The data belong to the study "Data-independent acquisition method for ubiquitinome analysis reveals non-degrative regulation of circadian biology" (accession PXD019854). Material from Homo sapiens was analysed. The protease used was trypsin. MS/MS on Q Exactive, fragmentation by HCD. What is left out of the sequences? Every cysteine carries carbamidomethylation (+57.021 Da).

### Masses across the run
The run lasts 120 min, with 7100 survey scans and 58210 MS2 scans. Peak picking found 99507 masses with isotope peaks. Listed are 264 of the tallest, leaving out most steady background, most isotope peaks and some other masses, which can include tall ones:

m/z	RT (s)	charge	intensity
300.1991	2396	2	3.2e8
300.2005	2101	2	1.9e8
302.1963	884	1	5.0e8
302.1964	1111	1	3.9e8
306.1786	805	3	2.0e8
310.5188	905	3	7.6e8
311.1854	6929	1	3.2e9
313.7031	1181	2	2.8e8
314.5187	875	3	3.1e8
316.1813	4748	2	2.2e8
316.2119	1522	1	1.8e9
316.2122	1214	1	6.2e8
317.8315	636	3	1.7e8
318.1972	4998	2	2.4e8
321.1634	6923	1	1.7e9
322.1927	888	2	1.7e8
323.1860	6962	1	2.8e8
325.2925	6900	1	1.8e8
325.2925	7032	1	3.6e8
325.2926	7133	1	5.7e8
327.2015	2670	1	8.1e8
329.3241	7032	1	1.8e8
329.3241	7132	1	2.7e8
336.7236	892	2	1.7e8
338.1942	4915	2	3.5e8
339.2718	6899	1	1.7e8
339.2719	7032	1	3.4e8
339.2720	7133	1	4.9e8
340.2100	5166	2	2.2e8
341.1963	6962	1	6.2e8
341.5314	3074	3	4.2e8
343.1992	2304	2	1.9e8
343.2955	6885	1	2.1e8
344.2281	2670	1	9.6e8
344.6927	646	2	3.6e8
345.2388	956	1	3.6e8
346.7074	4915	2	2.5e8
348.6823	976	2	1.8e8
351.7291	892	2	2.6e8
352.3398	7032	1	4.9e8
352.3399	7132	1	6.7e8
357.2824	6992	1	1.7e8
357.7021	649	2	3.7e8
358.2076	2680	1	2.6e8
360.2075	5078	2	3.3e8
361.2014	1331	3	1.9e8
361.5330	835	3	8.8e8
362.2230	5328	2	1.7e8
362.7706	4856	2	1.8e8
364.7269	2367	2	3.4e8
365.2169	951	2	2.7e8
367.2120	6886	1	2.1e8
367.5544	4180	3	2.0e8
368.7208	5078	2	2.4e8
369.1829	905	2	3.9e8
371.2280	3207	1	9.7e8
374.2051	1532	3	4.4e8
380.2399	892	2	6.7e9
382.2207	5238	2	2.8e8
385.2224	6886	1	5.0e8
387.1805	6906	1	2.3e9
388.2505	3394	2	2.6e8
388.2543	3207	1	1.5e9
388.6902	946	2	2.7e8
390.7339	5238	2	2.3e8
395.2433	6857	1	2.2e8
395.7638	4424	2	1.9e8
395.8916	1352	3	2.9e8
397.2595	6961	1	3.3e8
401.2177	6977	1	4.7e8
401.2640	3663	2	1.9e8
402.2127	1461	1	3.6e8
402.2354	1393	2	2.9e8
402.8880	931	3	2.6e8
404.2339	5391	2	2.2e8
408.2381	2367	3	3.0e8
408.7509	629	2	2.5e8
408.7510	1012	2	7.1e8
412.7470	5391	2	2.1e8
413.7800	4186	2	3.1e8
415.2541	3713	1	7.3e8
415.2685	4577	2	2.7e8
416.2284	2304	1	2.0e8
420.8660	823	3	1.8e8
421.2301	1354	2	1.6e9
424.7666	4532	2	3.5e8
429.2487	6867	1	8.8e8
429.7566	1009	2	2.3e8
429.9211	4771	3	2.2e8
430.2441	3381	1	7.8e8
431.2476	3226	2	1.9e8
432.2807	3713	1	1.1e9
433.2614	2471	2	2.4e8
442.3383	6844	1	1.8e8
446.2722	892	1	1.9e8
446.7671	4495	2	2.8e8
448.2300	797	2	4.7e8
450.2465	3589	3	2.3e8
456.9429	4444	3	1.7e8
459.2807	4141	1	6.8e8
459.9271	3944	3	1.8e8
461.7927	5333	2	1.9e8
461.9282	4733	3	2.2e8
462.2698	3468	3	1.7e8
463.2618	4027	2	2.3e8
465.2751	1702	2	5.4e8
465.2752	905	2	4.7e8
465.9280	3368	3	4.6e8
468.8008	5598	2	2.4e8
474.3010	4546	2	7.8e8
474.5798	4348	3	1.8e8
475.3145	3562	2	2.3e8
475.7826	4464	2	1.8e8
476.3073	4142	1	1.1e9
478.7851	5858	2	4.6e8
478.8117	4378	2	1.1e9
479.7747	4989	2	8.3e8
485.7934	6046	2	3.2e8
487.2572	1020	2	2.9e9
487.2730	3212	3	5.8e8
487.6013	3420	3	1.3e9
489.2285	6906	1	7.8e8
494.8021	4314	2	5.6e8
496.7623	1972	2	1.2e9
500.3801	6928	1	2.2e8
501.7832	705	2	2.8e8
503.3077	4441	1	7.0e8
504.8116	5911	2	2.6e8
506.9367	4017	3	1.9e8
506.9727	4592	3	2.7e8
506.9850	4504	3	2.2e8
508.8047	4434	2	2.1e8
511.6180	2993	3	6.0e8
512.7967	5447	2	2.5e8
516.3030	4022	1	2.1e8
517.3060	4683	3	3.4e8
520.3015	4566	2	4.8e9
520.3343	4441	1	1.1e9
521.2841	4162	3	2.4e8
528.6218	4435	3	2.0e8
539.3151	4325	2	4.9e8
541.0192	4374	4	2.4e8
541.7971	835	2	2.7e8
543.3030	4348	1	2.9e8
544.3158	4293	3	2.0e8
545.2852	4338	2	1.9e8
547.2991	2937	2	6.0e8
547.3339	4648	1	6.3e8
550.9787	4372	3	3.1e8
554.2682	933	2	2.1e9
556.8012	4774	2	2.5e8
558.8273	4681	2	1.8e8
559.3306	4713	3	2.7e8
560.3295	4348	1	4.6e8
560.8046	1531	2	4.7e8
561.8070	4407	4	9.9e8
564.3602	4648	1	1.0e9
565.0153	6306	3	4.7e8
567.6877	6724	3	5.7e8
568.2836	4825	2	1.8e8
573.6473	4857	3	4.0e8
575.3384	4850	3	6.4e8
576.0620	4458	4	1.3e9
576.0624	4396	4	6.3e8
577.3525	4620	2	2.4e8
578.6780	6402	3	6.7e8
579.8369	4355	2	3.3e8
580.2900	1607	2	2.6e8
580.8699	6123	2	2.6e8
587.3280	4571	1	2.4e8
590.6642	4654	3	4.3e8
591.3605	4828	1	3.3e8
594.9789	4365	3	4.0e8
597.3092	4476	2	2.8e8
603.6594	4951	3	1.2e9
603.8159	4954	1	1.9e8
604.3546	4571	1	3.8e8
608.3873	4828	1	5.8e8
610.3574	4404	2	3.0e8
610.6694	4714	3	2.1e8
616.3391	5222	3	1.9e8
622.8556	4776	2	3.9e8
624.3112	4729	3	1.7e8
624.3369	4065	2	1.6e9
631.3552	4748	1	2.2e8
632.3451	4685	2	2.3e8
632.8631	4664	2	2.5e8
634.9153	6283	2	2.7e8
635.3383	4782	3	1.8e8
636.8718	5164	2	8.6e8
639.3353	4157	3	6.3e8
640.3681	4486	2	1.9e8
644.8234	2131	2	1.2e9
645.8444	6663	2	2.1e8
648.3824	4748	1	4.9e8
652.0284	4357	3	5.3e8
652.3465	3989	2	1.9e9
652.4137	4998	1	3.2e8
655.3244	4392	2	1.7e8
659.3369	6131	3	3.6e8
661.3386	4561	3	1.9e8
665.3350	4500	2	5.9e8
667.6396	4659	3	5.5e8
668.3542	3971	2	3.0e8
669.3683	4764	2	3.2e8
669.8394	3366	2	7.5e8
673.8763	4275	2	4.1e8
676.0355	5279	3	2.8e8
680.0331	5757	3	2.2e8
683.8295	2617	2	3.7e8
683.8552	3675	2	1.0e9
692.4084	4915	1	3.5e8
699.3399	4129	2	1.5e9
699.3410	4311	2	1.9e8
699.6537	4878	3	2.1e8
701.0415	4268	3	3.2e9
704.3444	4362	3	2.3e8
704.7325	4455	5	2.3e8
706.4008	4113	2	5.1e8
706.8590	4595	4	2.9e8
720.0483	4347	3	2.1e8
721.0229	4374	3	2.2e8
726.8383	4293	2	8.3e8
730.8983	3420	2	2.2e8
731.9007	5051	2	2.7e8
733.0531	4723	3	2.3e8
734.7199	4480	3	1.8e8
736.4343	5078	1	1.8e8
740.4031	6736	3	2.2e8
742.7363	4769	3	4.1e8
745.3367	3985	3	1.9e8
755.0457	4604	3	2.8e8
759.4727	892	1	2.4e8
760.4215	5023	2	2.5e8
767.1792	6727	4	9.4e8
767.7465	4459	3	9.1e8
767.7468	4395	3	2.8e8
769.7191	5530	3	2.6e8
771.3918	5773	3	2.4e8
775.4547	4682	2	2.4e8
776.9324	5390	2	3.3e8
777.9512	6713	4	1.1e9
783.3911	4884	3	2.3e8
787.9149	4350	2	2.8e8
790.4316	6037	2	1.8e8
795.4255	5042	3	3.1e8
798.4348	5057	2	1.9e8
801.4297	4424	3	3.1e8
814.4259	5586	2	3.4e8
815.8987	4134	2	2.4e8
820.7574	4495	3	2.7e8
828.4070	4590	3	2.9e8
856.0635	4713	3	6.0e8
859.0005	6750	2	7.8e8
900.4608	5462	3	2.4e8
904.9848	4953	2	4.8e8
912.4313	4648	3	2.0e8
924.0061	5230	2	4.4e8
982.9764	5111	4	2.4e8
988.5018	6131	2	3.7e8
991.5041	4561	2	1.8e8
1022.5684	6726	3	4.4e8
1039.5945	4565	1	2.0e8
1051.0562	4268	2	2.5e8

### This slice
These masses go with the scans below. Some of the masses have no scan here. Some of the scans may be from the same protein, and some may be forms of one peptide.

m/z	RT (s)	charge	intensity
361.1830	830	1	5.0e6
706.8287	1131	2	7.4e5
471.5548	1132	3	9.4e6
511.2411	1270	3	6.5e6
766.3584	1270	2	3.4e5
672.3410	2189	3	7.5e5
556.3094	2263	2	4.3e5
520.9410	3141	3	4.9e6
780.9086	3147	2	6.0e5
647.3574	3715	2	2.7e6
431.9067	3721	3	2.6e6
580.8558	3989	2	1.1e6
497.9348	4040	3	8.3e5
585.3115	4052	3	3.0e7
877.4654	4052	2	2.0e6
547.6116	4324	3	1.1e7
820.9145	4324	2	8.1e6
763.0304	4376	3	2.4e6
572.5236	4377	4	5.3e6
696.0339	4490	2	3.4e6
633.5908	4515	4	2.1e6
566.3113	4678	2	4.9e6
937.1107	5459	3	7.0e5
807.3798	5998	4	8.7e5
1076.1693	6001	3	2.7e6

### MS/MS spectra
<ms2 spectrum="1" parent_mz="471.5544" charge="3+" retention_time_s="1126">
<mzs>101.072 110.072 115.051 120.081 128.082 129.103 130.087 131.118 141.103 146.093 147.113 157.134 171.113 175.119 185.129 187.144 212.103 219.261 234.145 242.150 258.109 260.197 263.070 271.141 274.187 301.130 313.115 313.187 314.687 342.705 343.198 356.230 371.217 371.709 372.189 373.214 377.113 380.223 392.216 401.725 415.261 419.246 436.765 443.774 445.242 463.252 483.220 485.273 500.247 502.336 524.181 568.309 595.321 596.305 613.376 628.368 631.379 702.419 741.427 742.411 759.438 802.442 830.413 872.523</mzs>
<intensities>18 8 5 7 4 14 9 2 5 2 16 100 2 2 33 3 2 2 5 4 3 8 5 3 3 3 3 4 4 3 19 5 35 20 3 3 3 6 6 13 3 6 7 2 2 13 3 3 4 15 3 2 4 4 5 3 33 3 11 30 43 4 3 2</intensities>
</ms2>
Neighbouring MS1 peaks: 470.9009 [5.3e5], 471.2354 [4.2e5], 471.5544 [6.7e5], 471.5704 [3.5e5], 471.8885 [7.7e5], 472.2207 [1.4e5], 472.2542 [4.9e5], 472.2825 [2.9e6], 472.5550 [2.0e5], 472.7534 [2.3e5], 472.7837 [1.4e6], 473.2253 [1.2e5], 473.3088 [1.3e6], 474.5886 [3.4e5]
Peptide candidates:
1) M(+15.99)DNFSPK(+114.04)AGTSK	fairly confident
Source protein: E3 ubiquitin-protein ligase Topors (TOPORS, Q9NS56)
Marked peaks:
147.11  y_1
234.15  y_2
392.22  y_4
463.25  y_5
802.44  y_7
401.73  y_7^2
445.24  y_8^2
263.07  b_2
377.11  b_3
524.18  b_4
129.10  y_1-18
130.09  y_1-17
313.12  b_3-64
120.08  imm. F

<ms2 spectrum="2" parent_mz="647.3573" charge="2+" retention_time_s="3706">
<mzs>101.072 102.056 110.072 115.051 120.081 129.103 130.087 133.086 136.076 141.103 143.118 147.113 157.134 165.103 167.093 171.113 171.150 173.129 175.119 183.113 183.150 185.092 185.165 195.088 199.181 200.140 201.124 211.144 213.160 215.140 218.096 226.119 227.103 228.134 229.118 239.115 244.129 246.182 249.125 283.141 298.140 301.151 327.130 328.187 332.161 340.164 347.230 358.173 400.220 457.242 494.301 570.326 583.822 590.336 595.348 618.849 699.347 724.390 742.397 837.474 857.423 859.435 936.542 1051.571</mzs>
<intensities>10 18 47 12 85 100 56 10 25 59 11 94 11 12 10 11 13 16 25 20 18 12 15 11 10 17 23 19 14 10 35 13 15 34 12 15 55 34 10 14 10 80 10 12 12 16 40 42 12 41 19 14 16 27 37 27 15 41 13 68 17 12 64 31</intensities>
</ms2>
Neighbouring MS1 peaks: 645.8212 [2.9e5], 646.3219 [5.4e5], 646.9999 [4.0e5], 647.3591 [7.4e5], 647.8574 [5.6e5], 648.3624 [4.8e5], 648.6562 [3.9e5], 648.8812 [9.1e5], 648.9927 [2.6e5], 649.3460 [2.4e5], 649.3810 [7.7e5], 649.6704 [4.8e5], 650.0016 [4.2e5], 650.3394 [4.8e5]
Peptide candidates:
1) K(+114.04)DVLETFTVK	confident
Source protein: CD9 antigen (CD9, P21926)
Marked peaks:
147.11  y_1
246.18  y_2
347.23  y_3
494.30  y_4
595.35  y_5
724.39  y_6
837.47  y_7
936.54  y_8
1051.57  y_9
358.17  b_2
457.24  b_3
570.33  b_4
129.10  y_1-18
130.09  y_1-17
340.16  b_2-18
328.19  int. DVL
102.06  imm. E
120.08  imm. F

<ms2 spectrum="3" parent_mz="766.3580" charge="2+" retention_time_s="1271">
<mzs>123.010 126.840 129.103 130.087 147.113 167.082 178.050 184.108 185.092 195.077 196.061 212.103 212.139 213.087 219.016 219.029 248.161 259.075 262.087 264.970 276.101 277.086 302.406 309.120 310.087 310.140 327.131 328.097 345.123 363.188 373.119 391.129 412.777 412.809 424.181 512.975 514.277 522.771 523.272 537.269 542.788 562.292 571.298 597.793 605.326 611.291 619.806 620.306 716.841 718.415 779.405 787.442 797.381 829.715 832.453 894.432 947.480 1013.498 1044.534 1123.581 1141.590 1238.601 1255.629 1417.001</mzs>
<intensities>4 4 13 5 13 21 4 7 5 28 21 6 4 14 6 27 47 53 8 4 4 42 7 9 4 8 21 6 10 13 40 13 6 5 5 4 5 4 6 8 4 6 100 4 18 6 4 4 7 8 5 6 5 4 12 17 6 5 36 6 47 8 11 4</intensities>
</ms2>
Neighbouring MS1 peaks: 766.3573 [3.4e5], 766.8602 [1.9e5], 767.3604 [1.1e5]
Peptide candidates:
1) EM(+15.99)NPPDNIK(+114.04)DTK	confident
Source protein: Interleukin-18 (IL18, Q14116)
Marked peaks:
147.11  y_1
248.16  y_2
363.19  y_3
605.33  y_4
718.42  y_5
832.45  y_6
947.48  y_7
1044.53  y_8
522.77  y_8^2
1141.59  y_9
571.30  y_9^2
1255.63  y_10
277.09  b_2
391.13  b_3
129.10  y_1-18
130.09  y_1-17
1123.58  y_9-18
562.29  y_9-18^2
1238.60  y_10-17
619.81  y_10-17^2
213.09  b_2-64
259.08  b_2-18
327.13  b_3-64
373.12  b_3-18
424.18  b_4-64
184.11  int. NP-28
212.10  int. NP
262.09  int. M(+15.99)N
310.14  int. PPD
537.27  int. PPDNI
779.41  int. PPDNIK(+114.04)
797.38  int. PDNIK(+114.04)D
620.31  y_10-17^2 isotope

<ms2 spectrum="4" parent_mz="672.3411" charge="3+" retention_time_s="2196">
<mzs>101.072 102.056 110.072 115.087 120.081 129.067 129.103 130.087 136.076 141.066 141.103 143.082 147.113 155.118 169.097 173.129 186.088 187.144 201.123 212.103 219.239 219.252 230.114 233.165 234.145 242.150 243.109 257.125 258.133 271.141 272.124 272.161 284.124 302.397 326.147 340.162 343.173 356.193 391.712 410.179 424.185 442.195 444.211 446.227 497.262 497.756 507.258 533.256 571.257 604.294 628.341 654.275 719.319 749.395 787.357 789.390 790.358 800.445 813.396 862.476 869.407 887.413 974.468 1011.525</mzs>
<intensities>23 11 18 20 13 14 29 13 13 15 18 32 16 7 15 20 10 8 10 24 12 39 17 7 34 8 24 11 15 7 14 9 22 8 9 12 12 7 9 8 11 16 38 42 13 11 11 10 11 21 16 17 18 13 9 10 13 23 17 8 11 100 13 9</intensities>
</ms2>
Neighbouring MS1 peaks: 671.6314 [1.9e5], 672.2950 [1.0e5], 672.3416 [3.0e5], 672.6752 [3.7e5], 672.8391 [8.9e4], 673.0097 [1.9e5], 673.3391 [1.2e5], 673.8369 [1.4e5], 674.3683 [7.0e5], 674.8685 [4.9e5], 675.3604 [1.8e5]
Peptide candidates:
1) AGTSK(+114.04)LQQTVPADASPDSK	confident
Source protein: E3 ubiquitin-protein ligase Topors (TOPORS, Q9NS56)
Marked peaks:
147.11  y_1
234.15  y_2
446.23  y_4
533.26  y_5
604.29  y_6
719.32  y_7
790.36  y_8
887.41  y_9
444.21  y_9^2
129.07  b_2
230.11  b_3
129.10  y_1-18
130.09  y_1-17
869.41  y_9-18
212.10  b_3-18
271.14  b_5-18^2
391.71  b_7-18^2
1011.53  b_9-18
101.07  a_2
284.12  int. PAD
442.20  int. PADAS

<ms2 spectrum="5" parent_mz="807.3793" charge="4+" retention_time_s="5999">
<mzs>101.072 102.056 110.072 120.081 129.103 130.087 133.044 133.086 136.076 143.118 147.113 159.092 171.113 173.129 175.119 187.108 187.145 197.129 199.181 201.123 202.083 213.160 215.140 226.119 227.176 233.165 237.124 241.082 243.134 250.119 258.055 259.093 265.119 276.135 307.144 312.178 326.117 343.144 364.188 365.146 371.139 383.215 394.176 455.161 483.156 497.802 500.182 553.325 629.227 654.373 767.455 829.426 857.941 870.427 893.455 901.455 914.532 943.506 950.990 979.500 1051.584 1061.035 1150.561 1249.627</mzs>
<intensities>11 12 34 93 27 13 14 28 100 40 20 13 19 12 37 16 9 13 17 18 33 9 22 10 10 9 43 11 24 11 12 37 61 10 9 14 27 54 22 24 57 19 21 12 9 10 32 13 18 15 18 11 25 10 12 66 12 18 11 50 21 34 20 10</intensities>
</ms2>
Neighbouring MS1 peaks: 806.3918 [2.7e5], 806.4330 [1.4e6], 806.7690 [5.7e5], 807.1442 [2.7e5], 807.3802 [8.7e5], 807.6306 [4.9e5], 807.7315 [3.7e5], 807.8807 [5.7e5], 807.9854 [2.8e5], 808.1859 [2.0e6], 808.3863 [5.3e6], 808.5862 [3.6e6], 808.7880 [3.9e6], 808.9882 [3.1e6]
Peptide candidates:
1) CN(-17.03)LEEISNYYGVSGFQTTEHFLTAVAHR	leaning
Source protein: Guanine nucleotide-binding protein-like 3-like protein (GNL3L, Q9NVN8), if the peptide is right
Marked peaks:
175.12  y_1
312.18  y_2
383.22  y_3
553.33  y_5
654.37  y_6
767.46  y_7
914.53  y_8
1051.58  y_9
829.43  y_14^2
857.94  y_15^2
901.46  y_16^2
950.99  y_17^2
979.50  y_18^2
1061.04  y_19^2
258.06  b_2
371.14  b_3
500.18  b_4
629.23  b_5
483.16  b_4-17
133.04  a_1
343.14  a_3
143.12  int. AV-28
171.11  int. AV
173.13  int. IS-28
187.11  int. VS
187.15  int. LT-28
197.13  int. LT-18
201.12  int. IS
202.08  int. SN
215.14  int. LT
241.08  int. EE-18
243.13  int. LE
259.09  int. EE
276.14  int. FQ
365.15  int. SNY
101.07  imm. Q
102.06  imm. E
110.07  imm. H
120.08  imm. F
136.08  imm. Y

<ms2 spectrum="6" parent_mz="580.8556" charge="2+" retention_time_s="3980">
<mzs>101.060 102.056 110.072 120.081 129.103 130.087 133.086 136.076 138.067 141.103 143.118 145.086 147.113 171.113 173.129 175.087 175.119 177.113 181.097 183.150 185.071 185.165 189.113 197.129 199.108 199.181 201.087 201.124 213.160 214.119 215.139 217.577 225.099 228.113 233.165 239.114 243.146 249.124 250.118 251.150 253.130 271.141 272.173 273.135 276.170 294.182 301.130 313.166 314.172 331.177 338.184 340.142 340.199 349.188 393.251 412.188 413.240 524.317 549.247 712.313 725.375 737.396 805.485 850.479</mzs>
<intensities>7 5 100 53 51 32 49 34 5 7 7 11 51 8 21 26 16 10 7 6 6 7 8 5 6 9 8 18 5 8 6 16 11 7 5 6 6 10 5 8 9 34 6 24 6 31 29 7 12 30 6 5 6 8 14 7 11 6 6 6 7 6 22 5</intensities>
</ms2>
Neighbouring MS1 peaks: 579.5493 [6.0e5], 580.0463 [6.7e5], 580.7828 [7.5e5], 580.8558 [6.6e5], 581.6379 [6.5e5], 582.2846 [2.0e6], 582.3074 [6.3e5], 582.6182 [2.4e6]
Peptide candidates:
1) LK(+114.04)AELVVFK	confident
Source protein: Non-homologous end joining factor IFFO1 (IFFO1, Q0D2I5) (or a close relative)
Marked peaks:
147.11  y_1
294.18  y_2
393.25  y_3
805.49  y_7
524.32  y_8^2
129.10  y_1-18
130.09  y_1-17
276.17  y_2-18
314.17  int. AEL
413.24  int. AELV
102.06  imm. E
120.08  imm. F

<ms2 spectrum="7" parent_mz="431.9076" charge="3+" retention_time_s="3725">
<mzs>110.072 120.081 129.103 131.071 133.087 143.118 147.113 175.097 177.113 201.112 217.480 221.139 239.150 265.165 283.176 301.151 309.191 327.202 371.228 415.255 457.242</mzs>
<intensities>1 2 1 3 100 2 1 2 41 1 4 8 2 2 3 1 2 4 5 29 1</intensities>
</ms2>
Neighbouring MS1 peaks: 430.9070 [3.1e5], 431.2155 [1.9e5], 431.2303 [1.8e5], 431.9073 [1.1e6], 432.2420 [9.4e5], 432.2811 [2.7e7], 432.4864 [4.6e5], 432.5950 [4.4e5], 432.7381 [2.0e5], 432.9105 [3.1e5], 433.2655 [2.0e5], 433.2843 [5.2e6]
Peptide candidates:
1) K(+114.04)DVLETFTVK	tentative
Source protein: CD9 antigen (CD9, P21926), if the peptide is right
Marked peaks:
147.11  y_1
457.24  b_3
129.10  y_1-18
120.08  imm. F

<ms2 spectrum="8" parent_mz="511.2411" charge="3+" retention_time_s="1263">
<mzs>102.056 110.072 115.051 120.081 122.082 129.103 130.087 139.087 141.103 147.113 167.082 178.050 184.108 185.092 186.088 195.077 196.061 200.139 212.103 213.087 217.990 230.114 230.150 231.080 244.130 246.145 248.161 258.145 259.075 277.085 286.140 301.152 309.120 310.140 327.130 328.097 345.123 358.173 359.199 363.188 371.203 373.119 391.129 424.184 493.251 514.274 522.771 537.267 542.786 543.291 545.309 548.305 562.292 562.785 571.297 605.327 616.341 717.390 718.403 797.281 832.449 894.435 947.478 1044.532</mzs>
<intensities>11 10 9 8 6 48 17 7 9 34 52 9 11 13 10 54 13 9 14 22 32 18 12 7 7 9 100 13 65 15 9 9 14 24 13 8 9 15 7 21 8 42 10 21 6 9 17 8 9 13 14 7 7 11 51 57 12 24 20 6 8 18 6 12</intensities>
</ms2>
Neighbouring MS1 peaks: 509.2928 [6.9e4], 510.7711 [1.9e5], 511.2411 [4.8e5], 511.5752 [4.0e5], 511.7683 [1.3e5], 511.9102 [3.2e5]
The same neutral mass as scan 3, in a different charge state and at about the same time. Recurring here: that scan's y_3, y_4, y_5, y_6, y_7, y_8, y_8^2 and y_9^2.
Peptide candidates:
1) EM(+15.99)NPPDNIK(+114.04)DTK	confident
Source protein: Interleukin-18 (IL18, Q14116)
Marked peaks:
147.11  y_1
248.16  y_2
363.19  y_3
605.33  y_4
718.40  y_5
832.45  y_6
947.48  y_7
1044.53  y_8
522.77  y_8^2
571.30  y_9^2
277.09  b_2
391.13  b_3
129.10  y_1-18
130.09  y_1-17
230.15  y_2-18
562.29  y_9-18^2
562.79  y_9-17^2
213.09  b_2-64
259.08  b_2-18
327.13  b_3-64
373.12  b_3-18
424.18  b_4-64
797.28  b_7-17
102.06  a_1
184.11  int. NP-28
212.10  int. NP
310.14  int. PPD
358.17  int. K(+114.04)D
537.27  int. PPDNI

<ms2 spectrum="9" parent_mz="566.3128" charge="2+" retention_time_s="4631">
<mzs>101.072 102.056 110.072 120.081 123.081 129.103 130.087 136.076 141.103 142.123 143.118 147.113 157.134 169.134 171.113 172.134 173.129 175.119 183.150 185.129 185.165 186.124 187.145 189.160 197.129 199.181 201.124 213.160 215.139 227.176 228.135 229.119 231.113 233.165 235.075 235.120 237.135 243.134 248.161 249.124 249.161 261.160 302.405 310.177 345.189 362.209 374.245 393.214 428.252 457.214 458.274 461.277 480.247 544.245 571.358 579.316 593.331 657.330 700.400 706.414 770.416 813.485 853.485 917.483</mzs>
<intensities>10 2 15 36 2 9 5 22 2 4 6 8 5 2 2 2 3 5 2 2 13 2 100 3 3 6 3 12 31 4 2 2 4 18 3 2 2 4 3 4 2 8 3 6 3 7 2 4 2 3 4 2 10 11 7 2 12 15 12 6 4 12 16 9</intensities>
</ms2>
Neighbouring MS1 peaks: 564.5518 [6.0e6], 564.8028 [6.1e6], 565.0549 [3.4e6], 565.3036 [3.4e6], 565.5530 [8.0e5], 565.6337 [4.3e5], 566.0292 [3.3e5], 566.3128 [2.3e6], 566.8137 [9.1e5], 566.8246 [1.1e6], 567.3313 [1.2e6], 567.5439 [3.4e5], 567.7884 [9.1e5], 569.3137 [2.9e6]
Peptide candidates:
1) TIFIISM(+15.99)YK	confident
Source protein: Interleukin-18 (IL18, Q14116)
Marked peaks:
147.11  y_1
310.18  y_2
457.21  y_3
544.25  y_4
657.33  y_5
770.42  y_6
917.48  y_7
215.14  b_2
362.21  b_3
129.10  y_1-18
130.09  y_1-17
393.21  y_3-64
480.25  y_4-64
593.33  y_5-64
706.41  y_6-64
853.49  y_7-64
197.13  b_2-18
187.15  a_2
173.13  int. IS-28
199.18  int. II-28
201.12  int. IS
227.18  int. II
233.17  int. IF-28
235.08  int. SM(+15.99)
261.16  int. IF
374.25  int. IFI
461.28  int. FIIS
120.08  imm. F
136.08  imm. Y

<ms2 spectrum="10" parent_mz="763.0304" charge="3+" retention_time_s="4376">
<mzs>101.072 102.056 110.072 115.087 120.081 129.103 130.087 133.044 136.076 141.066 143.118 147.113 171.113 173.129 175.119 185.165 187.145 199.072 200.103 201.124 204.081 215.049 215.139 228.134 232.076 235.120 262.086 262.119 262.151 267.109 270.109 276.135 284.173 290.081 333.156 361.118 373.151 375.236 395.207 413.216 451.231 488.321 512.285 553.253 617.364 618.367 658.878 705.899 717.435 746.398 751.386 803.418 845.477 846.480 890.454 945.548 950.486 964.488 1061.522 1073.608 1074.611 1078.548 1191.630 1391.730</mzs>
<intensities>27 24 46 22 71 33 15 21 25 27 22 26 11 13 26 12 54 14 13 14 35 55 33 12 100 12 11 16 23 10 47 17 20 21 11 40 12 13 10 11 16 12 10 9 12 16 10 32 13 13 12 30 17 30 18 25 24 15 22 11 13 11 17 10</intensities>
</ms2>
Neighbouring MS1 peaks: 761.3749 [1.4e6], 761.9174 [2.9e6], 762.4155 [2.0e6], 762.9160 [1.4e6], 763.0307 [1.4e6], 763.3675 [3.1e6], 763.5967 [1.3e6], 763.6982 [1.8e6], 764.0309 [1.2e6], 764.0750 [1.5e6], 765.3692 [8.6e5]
Peptide candidates:
1) ACEFGGFQAQIQFGPHVEHK	confident
Source protein: Talin-2 (TLN2, Q9Y4G6)
Marked peaks:
147.11  y_1
284.17  y_2
413.22  y_3
512.29  y_4
746.40  y_6
803.42  y_7
950.49  y_8
1078.55  y_9
1191.63  y_10
890.45  y_16^2
232.08  b_2
361.12  b_3
129.10  y_1-18
130.09  y_1-17
395.21  y_3-18
1061.52  y_9-17
751.39  y_13-17^2
204.08  a_2
262.12  int. FGG
333.16  int. GFQ
101.07  imm. Q
102.06  imm. E
110.07  imm. H
120.08  imm. F
133.04  imm. C(cam)

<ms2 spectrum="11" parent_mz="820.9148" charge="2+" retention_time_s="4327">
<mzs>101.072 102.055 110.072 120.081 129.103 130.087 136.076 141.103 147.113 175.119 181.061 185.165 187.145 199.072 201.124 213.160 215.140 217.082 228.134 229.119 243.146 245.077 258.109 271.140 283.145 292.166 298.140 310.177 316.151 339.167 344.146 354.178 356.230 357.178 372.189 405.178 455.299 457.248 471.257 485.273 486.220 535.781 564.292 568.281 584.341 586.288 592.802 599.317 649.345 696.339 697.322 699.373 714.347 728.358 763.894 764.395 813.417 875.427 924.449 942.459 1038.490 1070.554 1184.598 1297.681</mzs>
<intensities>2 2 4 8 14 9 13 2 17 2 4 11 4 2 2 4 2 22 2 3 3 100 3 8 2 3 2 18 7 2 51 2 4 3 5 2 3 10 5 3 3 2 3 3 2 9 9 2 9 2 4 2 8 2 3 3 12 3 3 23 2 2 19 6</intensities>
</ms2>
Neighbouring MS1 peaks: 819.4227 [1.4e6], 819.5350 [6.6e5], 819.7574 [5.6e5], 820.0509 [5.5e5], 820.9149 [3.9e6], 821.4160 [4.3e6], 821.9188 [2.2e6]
Peptide candidates:
1) DEVIK(+114.04)EVQEFYK	confident
Source protein: CD9 antigen (CD9, P21926)
Marked peaks:
147.11  y_1
310.18  y_2
457.25  y_3
586.29  y_4
714.35  y_5
813.42  y_6
942.46  y_7
1297.68  y_9
649.35  y_9^2
245.08  b_2
344.15  b_3
699.37  b_5
129.10  y_1-18
130.09  y_1-17
292.17  y_2-18
568.28  y_4-18
696.34  y_5-18
697.32  y_5-17
924.45  y_7-18
217.08  a_2
316.15  a_3
185.17  int. VI-28
201.12  int. EV-28
213.16  int. VI
228.13  int. VQ
229.12  int. EV
258.11  int. QE
339.17  int. EVQ-18
354.18  int. K(+114.04)E-18
356.23  int. IK(+114.04)
357.18  int. EVQ
372.19  int. K(+114.04)E
405.18  int. QEF
455.30  int. VIK(+114.04)
471.26  int. K(+114.04)EV
485.27  int. IK(+114.04)E
486.22  int. EVQE
584.34  int. EVIK(+114.04)
599.32  int. K(+114.04)EVQ
101.07  imm. Q
102.06  imm. E
120.08  imm. F
136.08  imm. Y

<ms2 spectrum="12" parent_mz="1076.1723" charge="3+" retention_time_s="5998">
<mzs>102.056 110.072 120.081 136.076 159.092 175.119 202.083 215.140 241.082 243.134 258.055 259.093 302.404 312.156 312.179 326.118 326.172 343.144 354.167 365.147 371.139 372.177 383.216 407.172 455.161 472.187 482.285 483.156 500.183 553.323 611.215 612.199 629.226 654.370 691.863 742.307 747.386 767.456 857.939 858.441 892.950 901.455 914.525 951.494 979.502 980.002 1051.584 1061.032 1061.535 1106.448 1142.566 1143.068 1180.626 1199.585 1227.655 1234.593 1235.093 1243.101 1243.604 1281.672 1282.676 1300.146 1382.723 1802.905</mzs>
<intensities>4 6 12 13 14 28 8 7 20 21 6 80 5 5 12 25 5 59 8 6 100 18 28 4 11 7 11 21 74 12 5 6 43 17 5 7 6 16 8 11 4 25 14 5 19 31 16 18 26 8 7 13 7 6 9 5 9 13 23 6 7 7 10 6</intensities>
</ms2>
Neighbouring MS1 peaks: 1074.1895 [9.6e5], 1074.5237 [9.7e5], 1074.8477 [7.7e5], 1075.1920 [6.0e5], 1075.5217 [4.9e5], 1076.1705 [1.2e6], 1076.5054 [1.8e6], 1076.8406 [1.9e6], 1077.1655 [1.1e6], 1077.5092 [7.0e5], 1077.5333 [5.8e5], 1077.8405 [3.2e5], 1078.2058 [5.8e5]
Peptide candidates:
1) CN(-17.03)LEEISNYYGVSGFQTTEHFLTAVAHR	leaning
Source protein: Guanine nucleotide-binding protein-like 3-like protein (GNL3L, Q9NVN8), if the peptide is right
Marked peaks:
175.12  y_1
312.18  y_2
383.22  y_3
482.29  y_4
553.32  y_5
654.37  y_6
767.46  y_7
914.53  y_8
1051.58  y_9
1180.63  y_10
1281.67  y_11
1382.72  y_12
691.86  y_12^2
857.94  y_15^2
901.46  y_16^2
979.50  y_18^2
1061.03  y_19^2
1142.57  y_20^2
1199.59  y_21^2
1243.10  y_22^2
258.06  b_2
371.14  b_3
500.18  b_4
629.23  b_5
742.31  b_6
1106.45  b_9
747.39  y_13-17^2
892.95  y_16-17^2
1234.59  y_22-17^2
483.16  b_4-17
611.22  b_5-18
612.20  b_5-17
343.14  a_3
472.19  a_4
202.08  int. SN
215.14  int. LT
241.08  int. EE-18
243.13  int. LE
259.09  int. EE
354.17  int. LEE-18
365.15  int. SNY
372.18  int. LEE
102.06  imm. E
110.07  imm. H
120.08  imm. F
136.08  imm. Y
858.44  y_15^2 isotope
980.00  y_18^2 isotope
1061.54  y_19^2 isotope
1143.07  y_20^2 isotope
1235.09  y_22-17^2 isotope
1243.60  y_22^2 isotope
1282.68  y_11 isotope

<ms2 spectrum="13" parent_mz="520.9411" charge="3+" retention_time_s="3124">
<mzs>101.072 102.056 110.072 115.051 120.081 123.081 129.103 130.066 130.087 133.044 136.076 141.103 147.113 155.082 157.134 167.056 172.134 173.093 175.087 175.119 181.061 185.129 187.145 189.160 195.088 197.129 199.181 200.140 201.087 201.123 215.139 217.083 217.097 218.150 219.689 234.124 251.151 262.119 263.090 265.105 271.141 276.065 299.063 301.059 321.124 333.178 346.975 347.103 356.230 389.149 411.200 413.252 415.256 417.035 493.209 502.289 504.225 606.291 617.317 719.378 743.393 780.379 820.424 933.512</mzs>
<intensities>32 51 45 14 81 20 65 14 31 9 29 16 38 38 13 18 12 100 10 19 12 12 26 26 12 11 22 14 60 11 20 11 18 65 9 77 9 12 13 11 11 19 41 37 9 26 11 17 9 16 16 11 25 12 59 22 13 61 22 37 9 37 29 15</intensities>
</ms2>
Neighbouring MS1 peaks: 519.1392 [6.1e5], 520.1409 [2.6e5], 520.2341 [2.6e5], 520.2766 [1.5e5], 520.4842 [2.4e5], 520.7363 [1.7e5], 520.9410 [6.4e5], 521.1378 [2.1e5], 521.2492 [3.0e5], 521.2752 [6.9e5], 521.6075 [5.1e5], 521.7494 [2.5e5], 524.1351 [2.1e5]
Peptide candidates:
1) AEQGK(+114.04)LTLLCDAK	confident
Source protein: Elongator complex protein 6 (ELP6, Q0PNE2)
Marked peaks:
147.11  y_1
218.15  y_2
333.18  y_3
493.21  y_4
606.29  y_5
719.38  y_6
820.42  y_7
933.51  y_8
201.09  b_2
129.10  y_1-18
130.09  y_1-17
200.14  y_2-18
201.12  y_2-17
173.09  a_2
347.10  int. CDA
389.15  int. LCD
413.25  int. GK(+114.04)L
101.07  imm. Q
102.06  imm. E
133.04  imm. C(cam)

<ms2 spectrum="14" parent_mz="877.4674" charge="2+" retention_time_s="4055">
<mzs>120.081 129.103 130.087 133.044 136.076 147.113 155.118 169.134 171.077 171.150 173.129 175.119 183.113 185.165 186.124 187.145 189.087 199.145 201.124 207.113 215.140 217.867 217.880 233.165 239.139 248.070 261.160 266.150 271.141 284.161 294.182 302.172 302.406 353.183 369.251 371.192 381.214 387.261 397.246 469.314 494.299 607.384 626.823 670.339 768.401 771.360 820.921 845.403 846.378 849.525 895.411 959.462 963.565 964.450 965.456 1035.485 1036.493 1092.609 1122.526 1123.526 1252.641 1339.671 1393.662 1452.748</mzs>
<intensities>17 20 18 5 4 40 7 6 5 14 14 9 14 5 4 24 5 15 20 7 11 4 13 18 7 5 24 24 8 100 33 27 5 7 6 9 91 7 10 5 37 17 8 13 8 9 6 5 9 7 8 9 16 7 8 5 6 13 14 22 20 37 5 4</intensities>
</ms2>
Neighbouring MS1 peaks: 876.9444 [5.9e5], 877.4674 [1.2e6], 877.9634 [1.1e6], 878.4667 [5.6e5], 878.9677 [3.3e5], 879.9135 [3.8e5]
Peptide candidates:
1) ISTLSCENK(+114.04)IISFK	fairly confident
Source protein: Interleukin-18 (IL18, Q14116)
Marked peaks:
147.11  y_1
294.18  y_2
381.21  y_3
494.30  y_4
607.38  y_5
849.53  y_6
963.57  y_7
1092.61  y_8
1252.64  y_9
626.82  y_9^2
1339.67  y_10
670.34  y_10^2
1452.75  y_11
820.92  y_13^2
201.12  b_2
302.17  b_3
129.10  y_1-18
130.09  y_1-17
768.40  y_12-18^2
183.11  b_2-18
284.16  b_3-18
397.25  b_4-18
173.13  a_2
171.08  int. ST-18
187.15  int. TL-28
189.09  int. ST
215.14  int. TL
248.07  int. SC
469.31  int. K(+114.04)II
120.08  imm. F
133.04  imm. C(cam)

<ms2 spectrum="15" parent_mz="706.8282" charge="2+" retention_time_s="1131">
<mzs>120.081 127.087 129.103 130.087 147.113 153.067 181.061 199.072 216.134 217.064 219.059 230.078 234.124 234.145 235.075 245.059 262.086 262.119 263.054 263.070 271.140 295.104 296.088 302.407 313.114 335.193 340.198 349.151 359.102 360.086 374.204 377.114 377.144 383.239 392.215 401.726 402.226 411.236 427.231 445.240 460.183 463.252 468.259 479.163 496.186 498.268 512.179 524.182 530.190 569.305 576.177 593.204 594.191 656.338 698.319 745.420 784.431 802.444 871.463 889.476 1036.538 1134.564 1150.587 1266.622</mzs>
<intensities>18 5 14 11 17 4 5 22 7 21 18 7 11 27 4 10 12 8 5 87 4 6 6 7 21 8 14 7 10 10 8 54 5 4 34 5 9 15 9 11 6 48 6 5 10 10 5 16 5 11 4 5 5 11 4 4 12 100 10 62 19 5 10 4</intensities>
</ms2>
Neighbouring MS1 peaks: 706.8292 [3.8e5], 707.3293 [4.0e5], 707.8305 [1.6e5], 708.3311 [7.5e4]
The same neutral mass as scan 1, in a different charge state and at about the same time. The peaks in common include scan 1's b_4, y_1, y_2, y_4, y_5, y_7, y_7^2 and y_8^2.
Peptide candidates:
1) M(+15.99)DNFSPK(+114.04)AGTSK	confident
Source protein: E3 ubiquitin-protein ligase Topors (TOPORS, Q9NS56)
Marked peaks:
147.11  y_1
234.15  y_2
335.19  y_3
392.22  y_4
463.25  y_5
802.44  y_7
401.73  y_7^2
889.48  y_8
445.24  y_8^2
1036.54  y_9
1150.59  y_10
263.07  b_2
377.11  b_3
524.18  b_4
129.10  y_1-18
130.09  y_1-17
216.13  y_2-18
374.20  y_4-18
784.43  y_7-18
871.46  y_8-18
199.07  b_2-64
245.06  b_2-18
313.11  b_3-64
359.10  b_3-18
360.09  b_3-17
460.18  b_4-64
593.20  b_5-18
594.19  b_5-17
235.08  a_2
496.19  a_4
698.32  precursor-17^2
230.08  int. DN
234.12  int. NF-28
262.12  int. NF
340.20  int. PK(+114.04)
349.15  int. NFS
377.14  int. DNF
411.24  int. PK(+114.04)A
427.23  int. SPK(+114.04)
468.26  int. PK(+114.04)AG
498.27  int. SPK(+114.04)A
569.31  int. PK(+114.04)AGT
656.34  int. PK(+114.04)AGTS
120.08  imm. F

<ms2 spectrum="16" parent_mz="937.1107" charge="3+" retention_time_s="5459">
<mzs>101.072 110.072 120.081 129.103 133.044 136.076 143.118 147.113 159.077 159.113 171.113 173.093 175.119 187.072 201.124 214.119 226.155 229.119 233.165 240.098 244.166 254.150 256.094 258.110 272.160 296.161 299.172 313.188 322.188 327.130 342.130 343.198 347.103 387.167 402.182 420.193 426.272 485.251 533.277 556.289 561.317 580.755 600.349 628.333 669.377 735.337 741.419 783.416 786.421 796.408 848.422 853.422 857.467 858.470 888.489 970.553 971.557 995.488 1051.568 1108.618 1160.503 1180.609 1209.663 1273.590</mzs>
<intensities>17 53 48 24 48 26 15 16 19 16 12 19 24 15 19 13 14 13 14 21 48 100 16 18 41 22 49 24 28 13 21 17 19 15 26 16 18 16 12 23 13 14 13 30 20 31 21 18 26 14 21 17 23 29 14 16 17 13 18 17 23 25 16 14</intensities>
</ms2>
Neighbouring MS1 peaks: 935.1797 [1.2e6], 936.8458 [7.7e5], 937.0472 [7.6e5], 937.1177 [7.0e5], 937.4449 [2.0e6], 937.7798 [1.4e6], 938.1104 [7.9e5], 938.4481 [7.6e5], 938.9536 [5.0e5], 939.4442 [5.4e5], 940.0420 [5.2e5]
Peptide candidates:
1) AIHYALNCCGLAGGVEQFISDICP(+15.99)K	tentative
Source protein: CD9 antigen (CD9, P21926), if the peptide is right
Marked peaks:
147.11  y_1
420.19  y_3
533.28  y_4
735.34  y_6
848.42  y_7
995.49  y_8
322.19  b_3
485.25  b_4
556.29  b_5
669.38  b_6
783.42  b_7
1160.50  b_10
580.76  b_10^2
1273.59  b_11
129.10  y_1-18
402.18  y_3-18
214.12  int. GGV
299.17  int. ALN
101.07  imm. Q
110.07  imm. H
120.08  imm. F
133.04  imm. C(cam)
136.08  imm. Y

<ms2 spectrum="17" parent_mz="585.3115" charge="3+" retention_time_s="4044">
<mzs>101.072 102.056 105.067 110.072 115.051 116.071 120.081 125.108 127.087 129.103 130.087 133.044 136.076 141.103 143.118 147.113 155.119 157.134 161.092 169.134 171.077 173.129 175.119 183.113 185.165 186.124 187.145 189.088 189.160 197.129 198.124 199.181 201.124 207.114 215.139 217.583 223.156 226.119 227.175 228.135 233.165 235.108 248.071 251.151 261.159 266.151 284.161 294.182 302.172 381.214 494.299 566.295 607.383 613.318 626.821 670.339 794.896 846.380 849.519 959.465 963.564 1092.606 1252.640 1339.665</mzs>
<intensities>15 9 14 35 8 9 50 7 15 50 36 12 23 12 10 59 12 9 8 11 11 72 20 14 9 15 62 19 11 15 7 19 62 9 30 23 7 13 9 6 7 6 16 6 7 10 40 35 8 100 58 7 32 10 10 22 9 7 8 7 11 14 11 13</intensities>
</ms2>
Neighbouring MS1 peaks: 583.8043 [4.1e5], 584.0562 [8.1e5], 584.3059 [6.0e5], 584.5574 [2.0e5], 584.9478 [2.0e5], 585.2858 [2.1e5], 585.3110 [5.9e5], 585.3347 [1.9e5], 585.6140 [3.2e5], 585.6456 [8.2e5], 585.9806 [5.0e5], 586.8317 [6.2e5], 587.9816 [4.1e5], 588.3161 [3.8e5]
Same neutral mass as scan 14, in a different charge state and at about the same time. Shared peaks include scan 14's y_5, y_6, y_7, y_8, y_9, y_9^2, y_10 and y_10^2.
Peptide candidates:
1) ISTLSCENK(+114.04)IISFK	confident
Source protein: Interleukin-18 (IL18, Q14116)
Marked peaks:
147.11  y_1
294.18  y_2
381.21  y_3
494.30  y_4
607.38  y_5
849.52  y_6
963.56  y_7
1092.61  y_8
1252.64  y_9
626.82  y_9^2
1339.67  y_10
670.34  y_10^2
201.12  b_2
302.17  b_3
129.10  y_1-18
130.09  y_1-17
183.11  b_2-18
284.16  b_3-18
173.13  a_2
161.09  int. ST-28
171.08  int. ST-18
187.15  int. TL-28
189.09  int. ST
197.13  int. TL-18
199.18  int. II-28
207.11  int. SF-28
215.14  int. TL
227.18  int. II
235.11  int. SF
248.07  int. SC
102.06  imm. E
120.08  imm. F
133.04  imm. C(cam)

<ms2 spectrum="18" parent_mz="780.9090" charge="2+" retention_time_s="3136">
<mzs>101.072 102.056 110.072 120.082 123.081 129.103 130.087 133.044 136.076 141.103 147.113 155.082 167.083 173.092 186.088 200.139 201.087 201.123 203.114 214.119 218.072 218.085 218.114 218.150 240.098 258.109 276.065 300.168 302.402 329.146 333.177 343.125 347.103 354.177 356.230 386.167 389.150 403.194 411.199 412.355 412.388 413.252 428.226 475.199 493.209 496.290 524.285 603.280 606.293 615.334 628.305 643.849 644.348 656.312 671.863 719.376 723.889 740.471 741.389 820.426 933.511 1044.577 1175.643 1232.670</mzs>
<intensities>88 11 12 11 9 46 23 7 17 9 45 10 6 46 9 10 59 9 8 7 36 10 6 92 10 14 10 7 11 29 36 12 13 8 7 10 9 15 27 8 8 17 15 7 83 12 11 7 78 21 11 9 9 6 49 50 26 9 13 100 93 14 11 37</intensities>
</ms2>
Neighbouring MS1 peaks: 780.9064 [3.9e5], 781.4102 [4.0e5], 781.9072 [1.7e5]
Same neutral mass as scan 13, at another charge and at about the same time. Recurring here: that scan's y_1, y_2, y_3, y_4, y_5, y_6, y_7 and y_8.
Peptide candidates:
1) AEQGK(+114.04)LTLLCDAK	confident
Source protein: Elongator complex protein 6 (ELP6, Q0PNE2)
Marked peaks:
147.11  y_1
218.15  y_2
333.18  y_3
493.21  y_4
606.29  y_5
719.38  y_6
820.43  y_7
933.51  y_8
1175.64  y_9
1232.67  y_10
201.09  b_2
329.15  b_3
386.17  b_4
628.31  b_5
741.39  b_6
129.10  y_1-18
130.09  y_1-17
200.14  y_2-18
201.12  y_2-17
475.20  y_4-18
671.86  y_11-18^2
173.09  a_2
186.09  int. QG
240.10  int. EQ-18
258.11  int. EQ
276.07  int. CD
300.17  int. GK(+114.04)
347.10  int. CDA
356.23  int. K(+114.04)L
389.15  int. LCD
413.25  int. GK(+114.04)L
428.23  int. QGK(+114.04)
101.07  imm. Q
102.06  imm. E
133.04  imm. C(cam)

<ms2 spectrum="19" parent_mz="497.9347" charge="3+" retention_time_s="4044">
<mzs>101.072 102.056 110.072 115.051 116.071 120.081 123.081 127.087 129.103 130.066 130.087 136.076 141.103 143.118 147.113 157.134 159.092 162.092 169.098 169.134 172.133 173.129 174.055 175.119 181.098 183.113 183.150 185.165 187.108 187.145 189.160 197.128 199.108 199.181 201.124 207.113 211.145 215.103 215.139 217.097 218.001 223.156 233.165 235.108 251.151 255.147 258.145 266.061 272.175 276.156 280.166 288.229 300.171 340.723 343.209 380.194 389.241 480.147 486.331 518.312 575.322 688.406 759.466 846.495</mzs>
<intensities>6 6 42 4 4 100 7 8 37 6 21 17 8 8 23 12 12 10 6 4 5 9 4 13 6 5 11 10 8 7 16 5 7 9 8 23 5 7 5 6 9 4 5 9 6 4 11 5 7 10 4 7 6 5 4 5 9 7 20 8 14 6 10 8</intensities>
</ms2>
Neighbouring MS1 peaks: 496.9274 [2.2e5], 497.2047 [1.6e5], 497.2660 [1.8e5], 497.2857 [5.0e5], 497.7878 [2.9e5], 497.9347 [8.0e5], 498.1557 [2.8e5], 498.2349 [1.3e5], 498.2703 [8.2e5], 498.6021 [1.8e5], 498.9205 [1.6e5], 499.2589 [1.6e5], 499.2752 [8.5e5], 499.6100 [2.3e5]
Peptide candidates:
1) VDSK(+114.04)M(+15.99)IIWLEK	confident
Source protein: Isoform 4 of Transmembrane protein 245 (TMEM245, Q9H330-4)
Marked peaks:
147.11  y_1
276.16  y_2
389.24  y_3
575.32  y_4
688.41  y_5
215.10  b_2
129.10  y_1-18
130.09  y_1-17
258.15  y_2-18
187.11  a_2
102.06  imm. E
159.09  imm. W

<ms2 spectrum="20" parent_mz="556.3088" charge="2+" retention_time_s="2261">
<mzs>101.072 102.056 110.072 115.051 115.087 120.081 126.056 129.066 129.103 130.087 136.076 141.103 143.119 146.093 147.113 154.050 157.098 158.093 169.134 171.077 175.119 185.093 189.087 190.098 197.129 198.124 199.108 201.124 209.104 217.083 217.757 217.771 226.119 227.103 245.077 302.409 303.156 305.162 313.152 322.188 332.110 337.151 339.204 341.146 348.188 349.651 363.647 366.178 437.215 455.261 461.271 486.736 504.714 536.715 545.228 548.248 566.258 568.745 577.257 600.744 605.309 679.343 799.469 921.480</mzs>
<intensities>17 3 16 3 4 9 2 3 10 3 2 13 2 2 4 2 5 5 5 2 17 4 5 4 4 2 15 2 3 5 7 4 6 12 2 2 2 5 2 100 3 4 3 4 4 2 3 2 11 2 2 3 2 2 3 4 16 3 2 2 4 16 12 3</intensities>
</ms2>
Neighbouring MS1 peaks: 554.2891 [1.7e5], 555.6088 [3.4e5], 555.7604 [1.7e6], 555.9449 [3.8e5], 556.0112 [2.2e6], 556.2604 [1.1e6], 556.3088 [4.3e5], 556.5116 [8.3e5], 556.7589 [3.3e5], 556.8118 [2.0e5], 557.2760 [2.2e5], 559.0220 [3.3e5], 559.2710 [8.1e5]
Peptide candidates:
1) SPQPQLLSNK	tentative
Source protein: Leucine--tRNA ligase, mitochondrial (LARS2, Q15031), if the peptide is right
Marked peaks:
147.11  y_1
348.19  y_3
461.27  y_4
799.47  y_7
185.09  b_2
313.15  b_3
129.10  y_1-18
130.09  y_1-17
455.26  y_8-18^2
157.10  a_2
101.07  imm. Q

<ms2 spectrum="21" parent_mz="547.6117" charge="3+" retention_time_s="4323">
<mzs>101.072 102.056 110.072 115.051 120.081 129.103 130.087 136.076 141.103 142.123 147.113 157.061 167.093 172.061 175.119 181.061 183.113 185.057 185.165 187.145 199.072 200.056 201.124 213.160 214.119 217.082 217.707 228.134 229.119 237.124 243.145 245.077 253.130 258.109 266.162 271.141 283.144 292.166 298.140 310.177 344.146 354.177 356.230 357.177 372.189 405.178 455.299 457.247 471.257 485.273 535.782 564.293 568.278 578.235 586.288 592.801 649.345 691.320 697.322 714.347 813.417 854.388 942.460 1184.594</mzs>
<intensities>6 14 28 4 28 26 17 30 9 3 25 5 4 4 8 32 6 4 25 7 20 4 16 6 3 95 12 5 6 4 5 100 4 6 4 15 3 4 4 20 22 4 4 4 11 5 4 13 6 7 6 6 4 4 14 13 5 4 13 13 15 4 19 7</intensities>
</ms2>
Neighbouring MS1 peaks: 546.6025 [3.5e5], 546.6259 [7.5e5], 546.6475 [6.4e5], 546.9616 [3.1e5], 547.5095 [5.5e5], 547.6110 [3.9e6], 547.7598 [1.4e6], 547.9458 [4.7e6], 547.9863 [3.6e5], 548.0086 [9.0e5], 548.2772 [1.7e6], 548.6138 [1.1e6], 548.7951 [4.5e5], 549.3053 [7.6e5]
The same neutral mass as scan 11, in a different charge state and at about the same time. Recurring here: scan 11's y_1, y_2, y_3, y_4, y_5, y_6, y_7 and y_9^2.
Peptide candidates:
1) DEVIK(+114.04)EVQEFYK	confident
Source protein: CD9 antigen (CD9, P21926)
Marked peaks:
147.11  y_1
310.18  y_2
457.25  y_3
586.29  y_4
714.35  y_5
813.42  y_6
942.46  y_7
649.35  y_9^2
245.08  b_2
344.15  b_3
129.10  y_1-18
130.09  y_1-17
292.17  y_2-18
568.28  y_4-18
697.32  y_5-17
217.08  a_2
185.17  int. VI-28
201.12  int. EV-28
213.16  int. VI
228.13  int. VQ
229.12  int. EV
258.11  int. QE
354.18  int. K(+114.04)E-18
356.23  int. IK(+114.04)
357.18  int. EVQ
372.19  int. K(+114.04)E
405.18  int. QEF
455.30  int. VIK(+114.04)
471.26  int. K(+114.04)EV
485.27  int. IK(+114.04)E
101.07  imm. Q
102.06  imm. E
120.08  imm. F
136.08  imm. Y

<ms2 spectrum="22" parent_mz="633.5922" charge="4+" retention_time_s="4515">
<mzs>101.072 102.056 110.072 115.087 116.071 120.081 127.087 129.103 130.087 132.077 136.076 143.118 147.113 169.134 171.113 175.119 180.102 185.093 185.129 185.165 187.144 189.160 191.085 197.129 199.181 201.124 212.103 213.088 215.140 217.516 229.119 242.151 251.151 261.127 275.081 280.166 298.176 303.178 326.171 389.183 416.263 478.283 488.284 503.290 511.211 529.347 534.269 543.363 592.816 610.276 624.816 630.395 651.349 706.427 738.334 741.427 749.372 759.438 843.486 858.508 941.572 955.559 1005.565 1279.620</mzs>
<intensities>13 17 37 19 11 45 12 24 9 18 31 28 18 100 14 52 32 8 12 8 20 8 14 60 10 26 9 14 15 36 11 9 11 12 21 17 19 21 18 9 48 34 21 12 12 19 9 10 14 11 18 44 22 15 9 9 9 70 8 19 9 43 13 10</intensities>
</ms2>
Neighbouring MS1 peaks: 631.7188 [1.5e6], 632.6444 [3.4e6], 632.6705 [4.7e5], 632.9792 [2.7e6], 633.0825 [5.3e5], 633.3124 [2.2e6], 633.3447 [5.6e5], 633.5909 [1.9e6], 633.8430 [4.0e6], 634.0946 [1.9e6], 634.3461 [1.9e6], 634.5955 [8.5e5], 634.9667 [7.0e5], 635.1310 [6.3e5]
Peptide candidates:
1) NCVHVQK(+114.04)LADPVTPVETILQR	confident
Source protein: Guanine nucleotide-binding protein-like 3-like protein (GNL3L, Q9NVN8)
Marked peaks:
175.12  y_1
303.18  y_2
416.26  y_3
529.35  y_4
630.40  y_5
759.44  y_6
858.51  y_7
955.56  y_8
478.28  y_8^2
275.08  b_2
511.21  b_4
610.28  b_5
738.33  b_6
1279.62  b_10
741.43  y_6-18
280.17  int. PVT-18
298.18  int. PVT
326.17  int. PVE
101.07  imm. Q
102.06  imm. E
110.07  imm. H

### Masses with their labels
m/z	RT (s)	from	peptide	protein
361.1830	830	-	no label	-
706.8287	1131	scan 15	M(+15.99)DNFSPK(+114.04)AGTSK	TOPORS
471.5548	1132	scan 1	M(+15.99)DNFSPK(+114.04)AGTSK	TOPORS
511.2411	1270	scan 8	EM(+15.99)NPPDNIK(+114.04)DTK	IL18
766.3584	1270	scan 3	EM(+15.99)NPPDNIK(+114.04)DTK	IL18
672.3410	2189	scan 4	AGTSK(+114.04)LQQTVPADASPDSK	TOPORS
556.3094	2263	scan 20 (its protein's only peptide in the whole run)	SPQPQLLSNK (uncertain)	LARS2, if the peptide is right (rests on one peptide)
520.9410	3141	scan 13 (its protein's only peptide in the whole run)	AEQGK(+114.04)LTLLCDAK	ELP6 (rests on one peptide)
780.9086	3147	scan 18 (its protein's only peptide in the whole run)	AEQGK(+114.04)LTLLCDAK	ELP6 (rests on one peptide)
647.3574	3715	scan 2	K(+114.04)DVLETFTVK	CD9
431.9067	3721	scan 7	K(+114.04)DVLETFTVK (uncertain)	CD9, if the peptide is right
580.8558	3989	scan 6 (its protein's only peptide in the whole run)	LK(+114.04)AELVVFK	IFFO1 (or a close relative) (rests on one peptide)
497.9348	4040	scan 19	VDSK(+114.04)M(+15.99)IIWLEK	TMEM245
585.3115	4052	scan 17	ISTLSCENK(+114.04)IISFK	IL18
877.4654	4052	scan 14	ISTLSCENK(+114.04)IISFK	IL18
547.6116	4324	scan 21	DEVIK(+114.04)EVQEFYK	CD9
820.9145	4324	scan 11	DEVIK(+114.04)EVQEFYK	CD9
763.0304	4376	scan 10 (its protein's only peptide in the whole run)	ACEFGGFQAQIQFGPHVEHK	TLN2 (rests on one peptide)
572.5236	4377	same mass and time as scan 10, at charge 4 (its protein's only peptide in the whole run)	ACEFGGFQAQIQFGPHVEHK	TLN2 (rests on one peptide)
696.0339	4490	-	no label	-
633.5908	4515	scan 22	NCVHVQK(+114.04)LADPVTPVETILQR	GNL3L
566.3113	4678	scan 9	TIFIISM(+15.99)YK	IL18
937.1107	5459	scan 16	AIHYALNCCGLAGGVEQFISDICP(+15.99)K (uncertain)	CD9, if the peptide is right
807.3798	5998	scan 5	CN(-17.03)LEEISNYYGVSGFQTTEHFLTAVAHR (uncertain)	GNL3L, if the peptide is right
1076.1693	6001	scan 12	CN(-17.03)LEEISNYYGVSGFQTTEHFLTAVAHR (uncertain)	GNL3L, if the peptide is right

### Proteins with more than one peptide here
- Scans 1, 4 and 15: 2 peptides of E3 ubiquitin-protein ligase Topors (TOPORS, Q9NS56). These scans cover residues 77-102 of its 1045 residues.
- Scans 2, 11 and 21: 2 peptides of CD9 antigen (CD9, P21926). These scans cover residues 115-126 and 170-179 of its 228 residues. Scans 7 and 16 may belong here too.
- Scans 3, 8, 9, 14 and 17: 3 peptides of Interleukin-18 (IL18, Q14116). These scans cover residues 81-89 and 107-132 of its 193 residues.